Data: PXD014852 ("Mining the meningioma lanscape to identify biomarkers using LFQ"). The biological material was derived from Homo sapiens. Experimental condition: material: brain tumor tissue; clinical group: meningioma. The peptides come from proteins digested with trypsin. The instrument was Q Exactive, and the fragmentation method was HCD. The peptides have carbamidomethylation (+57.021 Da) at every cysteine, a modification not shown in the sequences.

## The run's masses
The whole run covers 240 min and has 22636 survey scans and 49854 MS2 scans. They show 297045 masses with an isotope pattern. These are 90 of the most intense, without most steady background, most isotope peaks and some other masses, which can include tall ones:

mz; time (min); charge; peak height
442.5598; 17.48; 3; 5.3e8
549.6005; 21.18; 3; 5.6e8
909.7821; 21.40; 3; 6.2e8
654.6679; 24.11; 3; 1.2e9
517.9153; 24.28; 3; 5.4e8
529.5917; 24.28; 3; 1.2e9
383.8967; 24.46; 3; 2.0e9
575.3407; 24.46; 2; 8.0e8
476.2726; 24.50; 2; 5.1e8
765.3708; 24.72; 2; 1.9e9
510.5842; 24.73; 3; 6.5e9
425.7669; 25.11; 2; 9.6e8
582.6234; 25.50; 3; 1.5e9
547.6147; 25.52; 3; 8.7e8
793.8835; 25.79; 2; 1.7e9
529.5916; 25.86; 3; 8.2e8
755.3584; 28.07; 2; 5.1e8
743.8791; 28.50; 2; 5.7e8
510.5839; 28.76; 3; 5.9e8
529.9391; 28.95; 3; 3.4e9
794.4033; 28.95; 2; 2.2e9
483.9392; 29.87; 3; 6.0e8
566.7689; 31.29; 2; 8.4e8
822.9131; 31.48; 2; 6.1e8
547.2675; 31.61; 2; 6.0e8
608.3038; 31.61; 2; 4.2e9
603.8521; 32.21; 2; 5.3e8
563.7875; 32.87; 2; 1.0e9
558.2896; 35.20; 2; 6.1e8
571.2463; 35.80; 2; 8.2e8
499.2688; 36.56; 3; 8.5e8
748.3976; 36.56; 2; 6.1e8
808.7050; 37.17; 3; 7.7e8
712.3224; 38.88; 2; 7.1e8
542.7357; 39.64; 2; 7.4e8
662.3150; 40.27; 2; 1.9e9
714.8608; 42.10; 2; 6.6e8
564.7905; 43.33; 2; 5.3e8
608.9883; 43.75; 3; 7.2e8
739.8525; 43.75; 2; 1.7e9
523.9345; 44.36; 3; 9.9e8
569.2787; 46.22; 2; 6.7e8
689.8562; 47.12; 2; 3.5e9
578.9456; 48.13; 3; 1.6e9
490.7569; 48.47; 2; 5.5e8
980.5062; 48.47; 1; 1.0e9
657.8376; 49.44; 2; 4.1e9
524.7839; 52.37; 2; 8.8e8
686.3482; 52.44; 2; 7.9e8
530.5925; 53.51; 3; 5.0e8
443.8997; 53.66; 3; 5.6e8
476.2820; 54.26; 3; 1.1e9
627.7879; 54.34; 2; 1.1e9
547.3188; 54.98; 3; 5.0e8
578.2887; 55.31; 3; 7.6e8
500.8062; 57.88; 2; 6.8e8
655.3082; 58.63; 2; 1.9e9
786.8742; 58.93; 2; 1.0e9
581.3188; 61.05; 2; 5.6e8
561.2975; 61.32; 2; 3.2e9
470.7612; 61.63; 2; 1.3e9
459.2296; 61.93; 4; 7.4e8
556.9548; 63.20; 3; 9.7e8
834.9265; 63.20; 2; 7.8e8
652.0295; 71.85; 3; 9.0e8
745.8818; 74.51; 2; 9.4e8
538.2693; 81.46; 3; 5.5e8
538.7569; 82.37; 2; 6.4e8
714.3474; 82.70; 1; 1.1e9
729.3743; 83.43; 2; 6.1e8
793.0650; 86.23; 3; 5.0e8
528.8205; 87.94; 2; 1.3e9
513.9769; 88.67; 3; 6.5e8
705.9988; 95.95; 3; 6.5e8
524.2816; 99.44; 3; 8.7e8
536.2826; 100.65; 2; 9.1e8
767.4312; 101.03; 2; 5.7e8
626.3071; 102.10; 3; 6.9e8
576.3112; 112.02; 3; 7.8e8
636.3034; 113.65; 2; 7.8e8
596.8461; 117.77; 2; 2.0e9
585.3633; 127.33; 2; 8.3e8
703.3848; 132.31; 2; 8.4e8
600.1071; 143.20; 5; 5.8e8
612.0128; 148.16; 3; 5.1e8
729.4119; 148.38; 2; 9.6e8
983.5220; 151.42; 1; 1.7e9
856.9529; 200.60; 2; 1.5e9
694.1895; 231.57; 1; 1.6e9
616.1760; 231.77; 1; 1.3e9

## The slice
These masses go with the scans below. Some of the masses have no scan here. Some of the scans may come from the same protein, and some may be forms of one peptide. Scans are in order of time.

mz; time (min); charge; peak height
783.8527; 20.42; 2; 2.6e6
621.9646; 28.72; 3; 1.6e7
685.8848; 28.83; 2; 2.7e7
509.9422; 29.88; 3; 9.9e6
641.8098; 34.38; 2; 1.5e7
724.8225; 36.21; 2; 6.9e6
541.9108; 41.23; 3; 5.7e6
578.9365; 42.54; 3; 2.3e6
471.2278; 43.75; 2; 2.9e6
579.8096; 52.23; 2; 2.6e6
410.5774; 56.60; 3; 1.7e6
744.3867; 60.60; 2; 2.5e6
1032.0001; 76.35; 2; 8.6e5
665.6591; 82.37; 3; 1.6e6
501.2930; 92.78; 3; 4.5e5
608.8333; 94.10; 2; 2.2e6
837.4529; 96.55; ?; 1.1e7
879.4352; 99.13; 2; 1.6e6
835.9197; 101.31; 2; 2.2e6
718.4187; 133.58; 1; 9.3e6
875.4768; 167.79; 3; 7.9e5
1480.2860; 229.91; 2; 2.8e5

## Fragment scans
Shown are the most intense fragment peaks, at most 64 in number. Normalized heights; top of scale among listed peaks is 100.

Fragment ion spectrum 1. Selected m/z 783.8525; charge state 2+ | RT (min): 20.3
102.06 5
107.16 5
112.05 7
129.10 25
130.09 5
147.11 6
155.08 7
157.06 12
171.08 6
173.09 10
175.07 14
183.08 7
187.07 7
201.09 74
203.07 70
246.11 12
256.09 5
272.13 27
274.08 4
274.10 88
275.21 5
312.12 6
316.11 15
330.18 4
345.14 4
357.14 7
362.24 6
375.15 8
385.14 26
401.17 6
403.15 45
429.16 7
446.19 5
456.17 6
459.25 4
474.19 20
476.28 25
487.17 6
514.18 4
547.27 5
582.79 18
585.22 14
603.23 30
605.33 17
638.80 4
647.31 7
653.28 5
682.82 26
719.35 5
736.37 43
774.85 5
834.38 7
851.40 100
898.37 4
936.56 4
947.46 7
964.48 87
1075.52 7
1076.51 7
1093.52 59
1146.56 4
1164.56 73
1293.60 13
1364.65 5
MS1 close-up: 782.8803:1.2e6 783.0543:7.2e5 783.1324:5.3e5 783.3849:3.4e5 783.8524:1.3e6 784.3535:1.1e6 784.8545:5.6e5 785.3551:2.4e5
Matched peaks: 147.11 (y1) | 275.21 (y2) | 362.24 (y3) | 476.28 (y4) | 605.33 (y5) | 736.37 (y6) | 851.40 (y7) | 964.48 (y8) | 1093.52 (y9) | 547.27 (y9(2+)) | 1164.56 (y10) | 582.79 (y10(2+)) | 1293.60 (y11) | 647.31 (y11(2+)) | 1364.65 (y12) | 682.82 (y12(2+)) | 203.07 (b2) | 274.10 (b3) | 403.15 (b4) | 474.19 (b5) | 603.23 (b6) | 129.10 (y1-18) | 130.09 (y1-17) | 459.25 (y4-17) | 719.35 (y6-17) | 834.38 (y7-17) | 947.46 (y8-17) | 1075.52 (y9-18) | 1076.51 (y9-17) | 1146.56 (y10-18) | 638.80 (y11-17(2+)) | 256.09 (b3-18) | 385.14 (b4-18) | 456.17 (b5-18) | 585.22 (b6-18) | 175.07 (a2) | 246.11 (a3) | 375.15 (a4) | 446.19 (a5) | 774.85 (p-18(2+)) | 173.09 (internal-AE-28) | 183.08 (internal-AE-18) | 187.07 (internal-DA) | 201.09 (internal-AE) | 272.13 (internal-AEA) | 316.11 (internal-DAE) | 330.18 (internal-NSK) | 401.17 (internal-AEAE) | 102.06 (Imm-E)
Proposed peptide: SDAEAEIDMENSKK (secure)
Source protein: Talin-2 (TLN2, Q9Y4G6)

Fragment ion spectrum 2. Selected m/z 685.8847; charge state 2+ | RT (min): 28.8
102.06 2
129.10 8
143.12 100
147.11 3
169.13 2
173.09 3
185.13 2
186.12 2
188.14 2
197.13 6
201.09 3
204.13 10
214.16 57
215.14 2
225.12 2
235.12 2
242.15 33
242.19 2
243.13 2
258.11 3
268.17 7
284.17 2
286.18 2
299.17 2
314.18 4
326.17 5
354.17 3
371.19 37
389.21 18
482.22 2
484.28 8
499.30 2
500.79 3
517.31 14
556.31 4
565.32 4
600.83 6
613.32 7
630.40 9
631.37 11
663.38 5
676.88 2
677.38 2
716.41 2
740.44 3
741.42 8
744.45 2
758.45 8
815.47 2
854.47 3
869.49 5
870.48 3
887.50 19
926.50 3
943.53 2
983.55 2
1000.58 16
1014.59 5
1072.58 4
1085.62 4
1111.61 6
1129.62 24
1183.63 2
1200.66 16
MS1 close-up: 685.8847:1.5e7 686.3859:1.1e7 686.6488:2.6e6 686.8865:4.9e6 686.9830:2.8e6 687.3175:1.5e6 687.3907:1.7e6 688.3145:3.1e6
Matched peaks: 389.21 (y3) | 517.31 (y4) | 630.40 (y5) | 758.45 (y7) | 887.50 (y8) | 1000.58 (y9) | 500.79 (y9(2+)) | 258.11 (b2) | 371.19 (b3) | 484.28 (b4) | 613.32 (b5) | 854.47 (b8) | 499.30 (y4-18) | 740.44 (y7-18) | 741.42 (y7-17) | 869.49 (y8-18) | 870.48 (y8-17) | 983.55 (y9-17) | 354.17 (b3-17) | 102.06 (a1) | 676.88 (p-18(2+)) | 677.38 (p-17(2+)) | 242.15 (internal-AGL)
Proposed peptide: EQLIEAGLKVDR (favoured); EQLIEAGKLVDR (outside chance)
The order of two neighbouring residues is in doubt.

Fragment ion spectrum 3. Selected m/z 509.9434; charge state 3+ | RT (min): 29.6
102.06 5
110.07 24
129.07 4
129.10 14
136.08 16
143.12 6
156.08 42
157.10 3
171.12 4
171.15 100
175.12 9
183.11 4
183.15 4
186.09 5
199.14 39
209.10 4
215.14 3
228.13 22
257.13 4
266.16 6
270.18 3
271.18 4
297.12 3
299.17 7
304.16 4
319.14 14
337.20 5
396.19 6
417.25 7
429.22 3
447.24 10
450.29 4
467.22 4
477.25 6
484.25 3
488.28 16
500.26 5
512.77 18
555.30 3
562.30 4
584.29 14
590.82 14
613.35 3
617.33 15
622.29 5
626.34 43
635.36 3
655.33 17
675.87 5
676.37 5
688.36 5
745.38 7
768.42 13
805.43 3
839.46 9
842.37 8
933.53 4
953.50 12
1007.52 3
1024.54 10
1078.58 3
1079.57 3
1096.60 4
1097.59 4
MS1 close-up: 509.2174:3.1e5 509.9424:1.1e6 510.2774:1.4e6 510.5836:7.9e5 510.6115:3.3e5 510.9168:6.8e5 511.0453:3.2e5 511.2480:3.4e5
Matched peaks: none
Proposed peptide: not identified

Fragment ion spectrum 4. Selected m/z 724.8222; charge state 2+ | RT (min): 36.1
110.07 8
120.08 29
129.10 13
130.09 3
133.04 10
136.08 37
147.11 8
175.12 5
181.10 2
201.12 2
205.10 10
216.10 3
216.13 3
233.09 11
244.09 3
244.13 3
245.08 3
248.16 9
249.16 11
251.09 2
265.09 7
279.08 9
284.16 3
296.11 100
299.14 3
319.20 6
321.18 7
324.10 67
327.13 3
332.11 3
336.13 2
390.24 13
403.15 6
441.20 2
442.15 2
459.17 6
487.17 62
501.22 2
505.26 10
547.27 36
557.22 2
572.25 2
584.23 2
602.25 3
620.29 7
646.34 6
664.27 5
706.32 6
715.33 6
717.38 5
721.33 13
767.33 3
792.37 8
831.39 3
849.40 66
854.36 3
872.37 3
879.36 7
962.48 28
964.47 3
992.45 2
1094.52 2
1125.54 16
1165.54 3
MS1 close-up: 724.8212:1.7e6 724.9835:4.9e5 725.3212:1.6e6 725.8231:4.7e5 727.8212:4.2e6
Matched peaks: 147.11 (y1) | 248.16 (y2) | 319.20 (y3) | 390.24 (y4) | 505.26 (y5) | 620.29 (y6) | 721.33 (y7) | 792.37 (y8) | 849.40 (y9) | 962.48 (y10) | 1125.54 (y11) | 324.10 (b2) | 487.17 (b3) | 129.10 (y1-18) | 130.09 (y1-17) | 831.39 (y9-18) | 133.04 (a1) | 296.11 (a2) | 459.17 (a3) | 244.13 (internal-AAT) | 299.14 (internal-YY-28) | 327.13 (internal-YY) | 332.11 (internal-TDD) | 403.15 (internal-ATDD) | 136.08 (Imm-Y)
Proposed peptide: CYYIGATDDAATK (secure)
Source protein: Mesencephalic astrocyte-derived neurotrophic factor (MANF, P55145)

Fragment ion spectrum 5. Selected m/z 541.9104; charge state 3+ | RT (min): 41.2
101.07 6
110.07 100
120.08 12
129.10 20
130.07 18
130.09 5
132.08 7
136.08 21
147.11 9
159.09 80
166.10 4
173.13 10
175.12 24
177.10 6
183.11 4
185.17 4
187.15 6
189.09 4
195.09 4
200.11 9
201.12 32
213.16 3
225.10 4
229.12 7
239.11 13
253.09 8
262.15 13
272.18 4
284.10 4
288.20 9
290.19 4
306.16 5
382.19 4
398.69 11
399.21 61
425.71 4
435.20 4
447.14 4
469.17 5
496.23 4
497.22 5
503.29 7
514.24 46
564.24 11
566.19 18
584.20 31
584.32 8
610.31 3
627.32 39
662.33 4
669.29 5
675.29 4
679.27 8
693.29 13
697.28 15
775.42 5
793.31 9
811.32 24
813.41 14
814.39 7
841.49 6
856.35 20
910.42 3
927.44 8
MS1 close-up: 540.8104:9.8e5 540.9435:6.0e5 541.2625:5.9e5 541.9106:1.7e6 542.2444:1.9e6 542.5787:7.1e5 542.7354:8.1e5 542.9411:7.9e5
Matched peaks: 175.12 (y1) | 262.15 (y2) | 399.21 (y3) | 200.11 (y3(2+)) | 514.24 (y4) | 627.32 (y5) | 813.41 (y6) | 927.44 (y7) | 239.11 (b2) | 469.17 (b4) | 584.20 (b5) | 697.28 (b6) | 811.32 (b7) | 382.19 (y3-17) | 496.23 (y4-18) | 497.22 (y4-17) | 398.69 (y6-17(2+)) | 910.42 (y7-17) | 566.19 (b5-18) | 679.27 (b6-18) | 793.31 (b7-18) | 201.12 (internal-DL-28) | 225.10 (internal-HS) | 229.12 (internal-DL) | 253.09 (internal-DH) | 447.14 (internal-TDDD) | 110.07 (Imm-H) | 159.09 (Imm-W)
Proposed peptide: HTDDDLNWLDHSR (secure)
Source protein: Talin-2 (TLN2, Q9Y4G6)

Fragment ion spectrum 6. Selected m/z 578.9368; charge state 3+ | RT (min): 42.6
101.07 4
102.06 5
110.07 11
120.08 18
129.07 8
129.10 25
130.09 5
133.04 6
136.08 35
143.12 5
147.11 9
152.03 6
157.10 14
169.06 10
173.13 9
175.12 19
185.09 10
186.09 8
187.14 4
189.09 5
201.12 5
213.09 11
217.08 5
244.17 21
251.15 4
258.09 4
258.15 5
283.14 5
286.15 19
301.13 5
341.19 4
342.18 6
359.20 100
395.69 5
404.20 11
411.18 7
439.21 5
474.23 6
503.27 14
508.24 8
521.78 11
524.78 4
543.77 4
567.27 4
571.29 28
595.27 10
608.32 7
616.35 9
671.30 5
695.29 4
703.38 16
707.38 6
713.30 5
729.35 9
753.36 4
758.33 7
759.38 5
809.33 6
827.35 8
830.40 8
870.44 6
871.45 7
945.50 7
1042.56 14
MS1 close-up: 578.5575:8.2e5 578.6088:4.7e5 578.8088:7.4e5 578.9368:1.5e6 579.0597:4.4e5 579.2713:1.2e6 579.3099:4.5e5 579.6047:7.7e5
Matched peaks: 175.12 (y1) | 359.20 (y3) | 474.23 (y4) | 571.29 (y5) | 286.15 (y5(2+)) | 729.35 (y7) | 830.40 (y8) | 185.09 (b2) | 595.27 (b5) | 758.33 (b6) | 341.19 (y3-18) | 342.18 (y3-17) | 157.10 (a2) | 567.27 (a5) | 213.09 (internal-PD) | 251.15 (internal-IH) | 258.09 (internal-PC) | 301.13 (internal-HY) | 411.18 (internal-CIH) | 508.24 (internal-PCIH) | 671.30 (internal-PCIHY) | 110.07 (Imm-H) | 120.08 (Imm-F) | 133.04 (Imm-C(cam)) | 136.08 (Imm-Y)
Proposed peptide: SPCIHYFTGTPDPSR (secure)
Source protein: Secernin-1 (SCRN1, Q12765)

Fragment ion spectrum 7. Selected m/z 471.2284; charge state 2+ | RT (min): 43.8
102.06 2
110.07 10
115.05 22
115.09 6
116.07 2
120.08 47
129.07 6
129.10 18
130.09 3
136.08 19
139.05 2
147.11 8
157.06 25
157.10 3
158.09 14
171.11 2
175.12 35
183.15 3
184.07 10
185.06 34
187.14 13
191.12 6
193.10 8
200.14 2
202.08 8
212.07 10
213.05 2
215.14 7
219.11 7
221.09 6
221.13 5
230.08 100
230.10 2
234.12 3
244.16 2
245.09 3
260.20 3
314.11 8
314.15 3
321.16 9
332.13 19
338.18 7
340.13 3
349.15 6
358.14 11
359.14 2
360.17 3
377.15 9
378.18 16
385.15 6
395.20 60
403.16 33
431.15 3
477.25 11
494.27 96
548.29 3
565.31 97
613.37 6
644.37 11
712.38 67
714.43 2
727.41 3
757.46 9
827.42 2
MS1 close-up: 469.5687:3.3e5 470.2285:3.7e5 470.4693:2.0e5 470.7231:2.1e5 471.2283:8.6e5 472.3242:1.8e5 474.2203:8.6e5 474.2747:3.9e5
Matched peaks: 175.12 (y1) | 338.18 (y2) | 565.31 (y4) | 712.38 (y5) | 230.08 (b2) | 377.15 (b3) | 158.09 (y1-17) | 321.16 (y2-17) | 548.29 (y4-17) | 212.07 (b2-18) | 213.05 (b2-17) | 359.14 (b3-18) | 202.08 (a2) | 349.15 (a3) | 120.08 (Imm-F) | 136.08 (Imm-Y)
Proposed peptide: DNFINYR (probable)
Source protein: ATP-dependent RNA helicase DHX15 (DHX15, O43143)

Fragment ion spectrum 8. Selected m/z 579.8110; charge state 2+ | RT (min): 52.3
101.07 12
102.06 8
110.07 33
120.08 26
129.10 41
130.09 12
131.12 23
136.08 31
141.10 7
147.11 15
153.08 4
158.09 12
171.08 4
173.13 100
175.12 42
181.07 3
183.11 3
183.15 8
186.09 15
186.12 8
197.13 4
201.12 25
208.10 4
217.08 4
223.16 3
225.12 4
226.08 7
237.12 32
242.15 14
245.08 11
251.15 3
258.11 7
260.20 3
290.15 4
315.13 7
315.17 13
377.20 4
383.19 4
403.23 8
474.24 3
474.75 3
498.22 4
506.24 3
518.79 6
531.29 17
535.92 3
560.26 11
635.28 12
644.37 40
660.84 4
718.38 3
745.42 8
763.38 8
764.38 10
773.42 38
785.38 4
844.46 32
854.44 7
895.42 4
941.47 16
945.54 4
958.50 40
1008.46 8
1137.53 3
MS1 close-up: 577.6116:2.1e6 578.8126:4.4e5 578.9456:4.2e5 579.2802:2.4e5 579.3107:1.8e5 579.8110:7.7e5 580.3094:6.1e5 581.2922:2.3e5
Matched peaks: 175.12 (y1) | 290.15 (y2) | 403.23 (y3) | 531.29 (y4) | 644.37 (y5) | 773.42 (y6) | 844.46 (y7) | 958.50 (y8) | 201.12 (b2) | 315.17 (b3) | 158.09 (y1-17) | 941.47 (y8-17) | 183.11 (b2-18) | 498.22 (b5-17) | 173.13 (a2) | 186.09 (internal-NA) | 242.15 (internal-LQ) | 315.13 (internal-NAE) | 101.07 (Imm-Q) | 102.06 (Imm-E)
Proposed peptide: SLNAELQLDR (secure)
Source protein: Integrin alpha-IIb (ITGA2B, P08514)

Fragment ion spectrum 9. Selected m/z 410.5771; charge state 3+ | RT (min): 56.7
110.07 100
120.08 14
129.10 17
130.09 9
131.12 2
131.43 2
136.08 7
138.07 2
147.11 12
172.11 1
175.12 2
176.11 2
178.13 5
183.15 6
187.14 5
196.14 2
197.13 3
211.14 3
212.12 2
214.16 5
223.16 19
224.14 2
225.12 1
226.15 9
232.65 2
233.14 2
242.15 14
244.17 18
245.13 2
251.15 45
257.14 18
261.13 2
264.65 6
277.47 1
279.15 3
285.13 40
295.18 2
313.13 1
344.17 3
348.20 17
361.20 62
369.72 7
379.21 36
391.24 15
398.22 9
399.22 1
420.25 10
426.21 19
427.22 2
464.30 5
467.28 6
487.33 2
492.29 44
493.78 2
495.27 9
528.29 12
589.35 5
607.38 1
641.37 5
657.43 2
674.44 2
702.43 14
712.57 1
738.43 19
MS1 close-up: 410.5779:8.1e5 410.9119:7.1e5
Matched peaks: 147.11 (y1) | 244.17 (y2) | 391.24 (y3) | 528.29 (y4) | 264.65 (y4(2+)) | 641.37 (y5) | 738.43 (y6) | 369.72 (y6(2+)) | 251.15 (b2) | 379.21 (b3) | 492.29 (b4) | 589.35 (b5) | 295.18 (b5(2+)) | 702.43 (b6) | 420.25 (b7(2+)) | 493.78 (b8(2+)) | 129.10 (y1-18) | 130.09 (y1-17) | 226.15 (y2-18) | 233.14 (b2-18) | 361.20 (b3-18) | 223.16 (a2) | 464.30 (a4) | 674.44 (a6) | 183.15 (internal-IP-28) | 211.14 (internal-IP) | 214.16 (internal-LQ-28) | 242.15 (internal-LQ) | 245.13 (internal-FP) | 257.14 (internal-HF-28) | 285.13 (internal-HF) | 348.20 (internal-PIH) | 495.27 (internal-PIHF) | 110.07 (Imm-H) | 120.08 (Imm-F)
Proposed peptide: HLQIPIHFPK (secure)
Source protein: Glutathione S-transferase kappa 1 (GSTK1, Q9Y2Q3)

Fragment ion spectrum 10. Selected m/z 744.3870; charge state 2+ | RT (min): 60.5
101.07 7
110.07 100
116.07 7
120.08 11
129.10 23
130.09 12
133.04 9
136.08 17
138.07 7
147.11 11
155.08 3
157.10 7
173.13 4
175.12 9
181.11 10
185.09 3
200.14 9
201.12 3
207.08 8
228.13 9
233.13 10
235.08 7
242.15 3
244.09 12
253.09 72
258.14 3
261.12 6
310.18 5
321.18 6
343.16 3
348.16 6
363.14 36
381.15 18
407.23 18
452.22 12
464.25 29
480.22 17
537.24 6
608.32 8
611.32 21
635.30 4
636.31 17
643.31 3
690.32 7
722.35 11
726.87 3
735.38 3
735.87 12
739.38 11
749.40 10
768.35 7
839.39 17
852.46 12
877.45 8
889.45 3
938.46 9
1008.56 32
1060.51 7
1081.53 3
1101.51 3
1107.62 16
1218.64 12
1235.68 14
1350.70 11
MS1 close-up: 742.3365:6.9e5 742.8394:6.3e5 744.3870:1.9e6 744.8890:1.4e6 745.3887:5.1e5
Matched peaks: 147.11 (y1) | 310.18 (y2) | 407.23 (y3) | 464.25 (y4) | 611.32 (y5) | 739.38 (y6) | 852.46 (y7) | 1008.56 (y9) | 1107.62 (y10) | 1235.68 (y11) | 1350.70 (y12) | 253.09 (b2) | 381.15 (b3) | 480.22 (b4) | 537.24 (b5) | 636.31 (b6) | 749.40 (b7) | 877.45 (b8) | 1081.53 (b10) | 129.10 (y1-18) | 130.09 (y1-17) | 722.35 (y6-17) | 1218.64 (y11-17) | 235.08 (b2-18) | 363.14 (b3-18) | 452.22 (a4) | 608.32 (a6) | 735.38 (p-18(2+)) | 735.87 (p-17(2+)) | 155.08 (internal-GP) | 157.10 (internal-VG) | 200.14 (internal-QV-28) | 228.13 (internal-QV) | 233.13 (internal-PY-28) | 242.15 (internal-IQ) | 244.09 (internal-DQ) | 261.12 (internal-PY) | 343.16 (internal-DQV) | 101.07 (Imm-Q) | 110.07 (Imm-H) | 120.08 (Imm-F) | 136.08 (Imm-Y)
Proposed peptide: HDQVGVIQFGPYK (secure)
Source protein: Coatomer subunit alpha (COPA, P53621)

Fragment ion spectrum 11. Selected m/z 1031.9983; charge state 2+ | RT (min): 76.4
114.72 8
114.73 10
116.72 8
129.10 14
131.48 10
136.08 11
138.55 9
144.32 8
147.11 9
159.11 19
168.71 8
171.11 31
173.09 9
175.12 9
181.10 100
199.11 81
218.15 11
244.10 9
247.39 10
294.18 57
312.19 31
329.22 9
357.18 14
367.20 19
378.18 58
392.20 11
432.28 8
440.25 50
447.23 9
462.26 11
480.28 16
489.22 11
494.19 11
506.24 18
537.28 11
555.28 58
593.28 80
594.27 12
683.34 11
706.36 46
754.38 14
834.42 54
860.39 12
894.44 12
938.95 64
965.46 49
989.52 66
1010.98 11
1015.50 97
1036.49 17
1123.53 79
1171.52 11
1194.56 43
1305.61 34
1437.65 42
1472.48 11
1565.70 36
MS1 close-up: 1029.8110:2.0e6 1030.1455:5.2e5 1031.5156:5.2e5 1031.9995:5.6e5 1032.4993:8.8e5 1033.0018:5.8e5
Matched peaks: 147.11 (y1) | 218.15 (y2) | 378.18 (y3) | 506.24 (y4) | 593.28 (y5) | 706.36 (y6) | 834.42 (y7) | 1123.53 (y10) | 1194.56 (y11) | 1437.65 (y13) | 440.25 (b5) | 129.10 (y1-18) | 489.22 (y4-17) | 1305.61 (y12-17)
Proposed peptide: AAVPTVSDQAAAM(ox)QLSQCAK (secure)
Source protein: Talin-2 (TLN2, Q9Y4G6)

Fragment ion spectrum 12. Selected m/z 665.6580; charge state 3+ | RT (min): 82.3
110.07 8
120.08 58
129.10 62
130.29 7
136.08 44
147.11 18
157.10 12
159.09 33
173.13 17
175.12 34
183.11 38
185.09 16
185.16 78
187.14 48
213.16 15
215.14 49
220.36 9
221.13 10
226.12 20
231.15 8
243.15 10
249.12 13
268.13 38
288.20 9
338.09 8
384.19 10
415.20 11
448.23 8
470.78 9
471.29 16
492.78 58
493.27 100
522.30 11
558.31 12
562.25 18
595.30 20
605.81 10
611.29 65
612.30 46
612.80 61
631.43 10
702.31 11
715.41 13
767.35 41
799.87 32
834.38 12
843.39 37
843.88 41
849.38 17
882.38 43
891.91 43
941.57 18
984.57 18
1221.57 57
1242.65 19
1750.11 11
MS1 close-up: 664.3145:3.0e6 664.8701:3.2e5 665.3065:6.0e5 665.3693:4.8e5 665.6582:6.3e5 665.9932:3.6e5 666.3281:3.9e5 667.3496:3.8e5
Matched peaks: 175.12 (y1) | 288.20 (y2) | 448.23 (y3) | 595.30 (y4) | 767.35 (y6) | 882.38 (y7) | 1221.57 (y10) | 611.29 (y10(2+)) | 799.87 (y13(2+)) | 843.39 (y14(2+)) | 891.91 (y15(2+)) | 213.16 (b2) | 834.38 (y14-18(2+)) | 605.81 (b11-18(2+)) | 185.16 (a2) | 562.25 (internal-PSTFE) | 120.08 (Imm-F) | 843.88 (y14(2+) iso1)
Proposed peptide: LVPSTFEPNKDGDFCIR (secure)
Source protein: Calpain-2 catalytic subunit (CAPN2, P17655)

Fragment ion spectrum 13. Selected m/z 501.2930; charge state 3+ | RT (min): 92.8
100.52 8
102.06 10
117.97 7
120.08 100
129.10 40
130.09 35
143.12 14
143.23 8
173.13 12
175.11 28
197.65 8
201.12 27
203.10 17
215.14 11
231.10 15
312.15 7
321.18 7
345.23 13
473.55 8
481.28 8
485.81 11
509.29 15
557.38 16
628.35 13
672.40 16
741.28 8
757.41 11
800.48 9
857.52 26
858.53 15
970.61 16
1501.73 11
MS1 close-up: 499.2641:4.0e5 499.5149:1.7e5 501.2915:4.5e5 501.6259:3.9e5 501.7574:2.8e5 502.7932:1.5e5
Matched peaks: 345.23 (y3) | 557.38 (y5) | 672.40 (y6) | 857.52 (y8) | 970.61 (y9) | 485.81 (y9(2+)) | 203.10 (b2) | 175.11 (a2) | 102.06 (Imm-E)
Proposed peptide: TTVTEIGKDVIGLR (secure)
Source protein: Coatomer subunit alpha (COPA, P53621)

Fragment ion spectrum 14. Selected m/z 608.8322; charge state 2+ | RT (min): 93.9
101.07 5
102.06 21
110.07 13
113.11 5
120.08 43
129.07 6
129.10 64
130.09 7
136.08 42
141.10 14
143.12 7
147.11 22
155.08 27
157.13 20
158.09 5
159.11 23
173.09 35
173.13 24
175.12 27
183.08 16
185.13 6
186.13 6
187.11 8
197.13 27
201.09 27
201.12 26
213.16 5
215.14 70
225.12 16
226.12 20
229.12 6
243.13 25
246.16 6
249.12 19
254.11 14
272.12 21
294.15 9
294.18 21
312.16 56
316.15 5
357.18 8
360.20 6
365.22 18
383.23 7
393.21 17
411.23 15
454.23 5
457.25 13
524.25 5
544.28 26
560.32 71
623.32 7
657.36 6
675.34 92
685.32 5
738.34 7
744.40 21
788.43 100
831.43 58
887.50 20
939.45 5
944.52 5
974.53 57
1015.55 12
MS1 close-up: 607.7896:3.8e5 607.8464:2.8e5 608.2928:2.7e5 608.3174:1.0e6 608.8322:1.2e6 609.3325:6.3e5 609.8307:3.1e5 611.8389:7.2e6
Matched peaks: 175.12 (y1) | 246.16 (y2) | 360.20 (y3) | 560.32 (y5) | 675.34 (y6) | 788.43 (y7) | 887.50 (y8) | 974.53 (y9) | 243.13 (b2) | 158.09 (y1-17) | 225.12 (b2-18) | 312.16 (b3-18) | 411.23 (b4-18) | 102.06 (a1) | 215.14 (a2) | 159.11 (internal-SV-28) | 173.13 (internal-LS-28) | 187.11 (internal-SV) | 201.12 (internal-LS) | 213.16 (internal-VL) | 229.12 (internal-LD) | 316.15 (internal-LDS)
Proposed peptide: ELSVLDSLNAR (secure)
Source protein: AP-3 complex subunit delta-1 (AP3D1, O14617)

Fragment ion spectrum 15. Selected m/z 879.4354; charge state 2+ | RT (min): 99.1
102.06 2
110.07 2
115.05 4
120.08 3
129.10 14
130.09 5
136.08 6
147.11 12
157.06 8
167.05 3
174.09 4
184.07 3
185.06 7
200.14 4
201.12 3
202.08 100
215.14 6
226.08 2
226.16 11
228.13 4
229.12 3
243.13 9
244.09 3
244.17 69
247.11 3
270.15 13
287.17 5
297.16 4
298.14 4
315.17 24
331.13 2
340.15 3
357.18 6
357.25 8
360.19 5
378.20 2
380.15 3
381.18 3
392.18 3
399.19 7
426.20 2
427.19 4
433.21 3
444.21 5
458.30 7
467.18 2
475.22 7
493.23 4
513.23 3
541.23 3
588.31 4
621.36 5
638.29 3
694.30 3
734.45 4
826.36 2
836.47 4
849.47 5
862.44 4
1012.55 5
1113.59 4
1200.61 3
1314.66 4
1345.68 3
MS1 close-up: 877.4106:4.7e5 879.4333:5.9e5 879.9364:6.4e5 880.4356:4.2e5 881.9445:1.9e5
Matched peaks: 147.11 (y1) | 244.17 (y2) | 357.25 (y3) | 458.30 (y4) | 621.36 (y5) | 734.45 (y6) | 849.47 (y7) | 1012.55 (y8) | 1113.59 (y9) | 1200.61 (y10) | 1314.66 (y11) | 202.08 (b2) | 315.17 (b3) | 444.21 (b4) | 129.10 (y1-18) | 130.09 (y1-17) | 226.16 (y2-18) | 184.07 (b2-18) | 185.06 (b2-17) | 297.16 (b3-18) | 298.14 (b3-17) | 426.20 (b4-18) | 427.19 (b4-17) | 541.23 (b5-17) | 174.09 (a2) | 287.17 (a3) | 200.14 (internal-NL-28) | 201.12 (internal-DL-28) | 215.14 (internal-TI) | 226.08 (internal-EN-18) | 228.13 (internal-NL) | 229.12 (internal-DL) | 243.13 (internal-LE) | 244.09 (internal-EN) | 331.13 (internal-ENS) | 357.18 (internal-NLE) | 360.19 (internal-LYT-18) | 378.20 (internal-LYT) | 380.15 (internal-TYD) | 392.18 (internal-YDL) | 467.18 (internal-STYD) | 102.06 (Imm-E) | 136.08 (Imm-Y)
Proposed peptide: SNLENSTYDLYTIPK (secure)
Source protein: Coatomer subunit alpha (COPA, P53621)

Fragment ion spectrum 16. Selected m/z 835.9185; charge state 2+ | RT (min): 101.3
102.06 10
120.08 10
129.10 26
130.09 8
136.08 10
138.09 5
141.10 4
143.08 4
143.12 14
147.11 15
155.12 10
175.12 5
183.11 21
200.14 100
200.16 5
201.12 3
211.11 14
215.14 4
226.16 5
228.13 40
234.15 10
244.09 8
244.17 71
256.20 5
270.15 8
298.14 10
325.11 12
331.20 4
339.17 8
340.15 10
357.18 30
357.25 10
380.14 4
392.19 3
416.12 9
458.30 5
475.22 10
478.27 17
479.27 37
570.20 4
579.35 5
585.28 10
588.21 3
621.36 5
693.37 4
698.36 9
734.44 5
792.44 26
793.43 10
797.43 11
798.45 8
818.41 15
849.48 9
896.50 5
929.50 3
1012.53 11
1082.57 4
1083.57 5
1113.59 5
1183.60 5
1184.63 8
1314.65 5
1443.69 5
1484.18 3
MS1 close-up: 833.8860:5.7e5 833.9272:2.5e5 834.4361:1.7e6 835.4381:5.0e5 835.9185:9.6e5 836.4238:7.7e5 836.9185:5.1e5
Against scan 15, this peptide measures about 87.03 Da lighter. The peaks in common include scan 15's y3, y4, y5, y6, y7, y8, y9 and y11. Shifted by that mass: that scan's b3 to 228.13 (b2 here), b4 to 357.18 (b3 here).
Matched peaks: 147.11 (y1) | 244.17 (y2) | 357.25 (y3) | 458.30 (y4) | 621.36 (y5) | 734.44 (y6) | 849.48 (y7) | 1012.53 (y8) | 1113.59 (y9) | 1314.65 (y11) | 1443.69 (y12) | 228.13 (b2) | 357.18 (b3) | 129.10 (y1-18) | 130.09 (y1-17) | 226.16 (y2-18) | 1183.60 (y10-17) | 211.11 (b2-17) | 339.17 (b3-18) | 340.15 (b3-17) | 200.14 (a2) | 215.14 (internal-TI) | 244.09 (internal-EN) | 392.19 (internal-YDL) | 102.06 (Imm-E) | 136.08 (Imm-Y)
Proposed peptide: NLENSTYDLYTIPK (secure)
Source protein: Coatomer subunit alpha (COPA, P53621)

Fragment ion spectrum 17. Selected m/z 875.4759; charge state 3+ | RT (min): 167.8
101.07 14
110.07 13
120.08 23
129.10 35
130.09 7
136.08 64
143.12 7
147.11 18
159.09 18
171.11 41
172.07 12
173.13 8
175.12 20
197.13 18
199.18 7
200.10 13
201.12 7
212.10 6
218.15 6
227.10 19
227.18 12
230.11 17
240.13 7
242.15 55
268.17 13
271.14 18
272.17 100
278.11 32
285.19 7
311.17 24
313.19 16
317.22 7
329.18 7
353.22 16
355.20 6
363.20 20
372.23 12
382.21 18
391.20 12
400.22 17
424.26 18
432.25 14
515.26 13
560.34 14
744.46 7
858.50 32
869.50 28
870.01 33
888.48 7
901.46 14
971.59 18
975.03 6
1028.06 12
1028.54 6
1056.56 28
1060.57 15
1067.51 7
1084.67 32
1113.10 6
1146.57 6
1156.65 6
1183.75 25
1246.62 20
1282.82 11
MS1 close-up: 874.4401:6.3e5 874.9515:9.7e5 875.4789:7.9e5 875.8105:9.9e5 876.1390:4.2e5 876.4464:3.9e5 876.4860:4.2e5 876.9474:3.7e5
Matched peaks: 147.11 (y1) | 218.15 (y2) | 317.22 (y3) | 432.25 (y4) | 560.34 (y5) | 744.46 (y7) | 858.50 (y8) | 971.59 (y9) | 1084.67 (y10) | 1183.75 (y11) | 1282.82 (y12) | 869.50 (y16(2+)) | 1028.06 (y19(2+)) | 1056.56 (y20(2+)) | 1113.10 (y21(2+)) | 171.11 (b2) | 242.15 (b3) | 313.19 (b4) | 400.22 (b5) | 129.10 (y1-18) | 130.09 (y1-17) | 201.12 (y2-17) | 382.21 (b5-18) | 143.12 (a2) | 285.19 (a4) | 372.23 (a5) | 200.10 (internal-GAA) | 212.10 (internal-AAS-18) | 230.11 (internal-AAS) | 311.17 (internal-TQV-18) | 329.18 (internal-TQV) | 101.07 (Imm-Q) | 870.01 (y16(2+) iso1)
Proposed peptide: LGAASLGSDDPETQVVLINAIKDVAK (secure)
Source protein: Talin-2 (TLN2, Q9Y4G6)

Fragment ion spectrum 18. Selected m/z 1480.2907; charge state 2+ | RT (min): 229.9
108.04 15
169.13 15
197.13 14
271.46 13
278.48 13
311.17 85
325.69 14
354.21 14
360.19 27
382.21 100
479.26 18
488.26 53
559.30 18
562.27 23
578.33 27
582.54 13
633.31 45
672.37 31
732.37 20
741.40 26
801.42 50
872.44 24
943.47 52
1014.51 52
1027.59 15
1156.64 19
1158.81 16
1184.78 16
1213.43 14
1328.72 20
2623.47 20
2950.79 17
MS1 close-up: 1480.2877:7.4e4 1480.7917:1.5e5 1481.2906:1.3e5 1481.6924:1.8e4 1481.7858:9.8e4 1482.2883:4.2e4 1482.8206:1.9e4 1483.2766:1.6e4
Matched peaks: 488.26 (y5) | 559.30 (y6) | 672.37 (y7) | 801.42 (y8) | 1027.59 (y10) | 1156.64 (y11) | 1328.72 (y13) | 311.17 (b4) | 382.21 (b5) | 479.26 (b6) | 578.33 (b7) | 741.40 (b8) | 872.44 (b9) | 943.47 (b10) | 1014.51 (b11) | 354.21 (a5) | 169.13 (internal-PV-28) | 197.13 (internal-PV) | 360.19 (internal-PVY) | 562.27 (internal-PVYMA)
Proposed peptide: (+26)-VGAGAPVYMAAVLEYLTAEILELAGNAAR (probable)
Source protein: Histone H2A type 2-A (H2AC18, Q6FI13) (or a close relative)

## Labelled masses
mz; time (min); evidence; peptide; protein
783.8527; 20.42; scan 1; SDAEAEIDMENSKK; TLN2
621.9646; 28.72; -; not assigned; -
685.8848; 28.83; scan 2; EQLIEAGLKVDR (uncertain); -
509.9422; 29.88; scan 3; not assigned; -
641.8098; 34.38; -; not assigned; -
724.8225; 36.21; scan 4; CYYIGATDDAATK; MANF
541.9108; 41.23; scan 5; HTDDDLNWLDHSR; TLN2
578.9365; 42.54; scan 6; SPCIHYFTGTPDPSR; SCRN1
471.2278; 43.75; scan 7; DNFINYR; DHX15
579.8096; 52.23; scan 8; SLNAELQLDR; ITGA2B
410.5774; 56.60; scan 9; HLQIPIHFPK; GSTK1
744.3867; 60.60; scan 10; HDQVGVIQFGPYK; COPA
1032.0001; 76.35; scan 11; AAVPTVSDQAAAM(ox)QLSQCAK; TLN2
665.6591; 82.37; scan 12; LVPSTFEPNKDGDFCIR; CAPN2
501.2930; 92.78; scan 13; TTVTEIGKDVIGLR; COPA
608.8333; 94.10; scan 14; ELSVLDSLNAR; AP3D1
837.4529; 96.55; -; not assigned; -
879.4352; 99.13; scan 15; SNLENSTYDLYTIPK; COPA
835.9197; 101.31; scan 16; NLENSTYDLYTIPK; COPA
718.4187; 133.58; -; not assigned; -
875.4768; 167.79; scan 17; LGAASLGSDDPETQVVLINAIKDVAK; TLN2
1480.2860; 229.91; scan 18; (+26)-VGAGAPVYMAAVLEYLTAEILELAGNAAR; H2AC18 (or a close relative)

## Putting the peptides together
- Scans 1, 5, 11 and 17: 4 peptides of Talin-2 (TLN2, Q9Y4G6). These scans cover residues 168-180, 845-858, 1008-1027 and 2065-2090 of its 2542 residues.
- Scans 10, 13, 15 and 16: 4 peptides of Coatomer subunit alpha (COPA, P53621). These scans cover residues 384-398, 944-956 and 1204-1217 of its 1224 residues.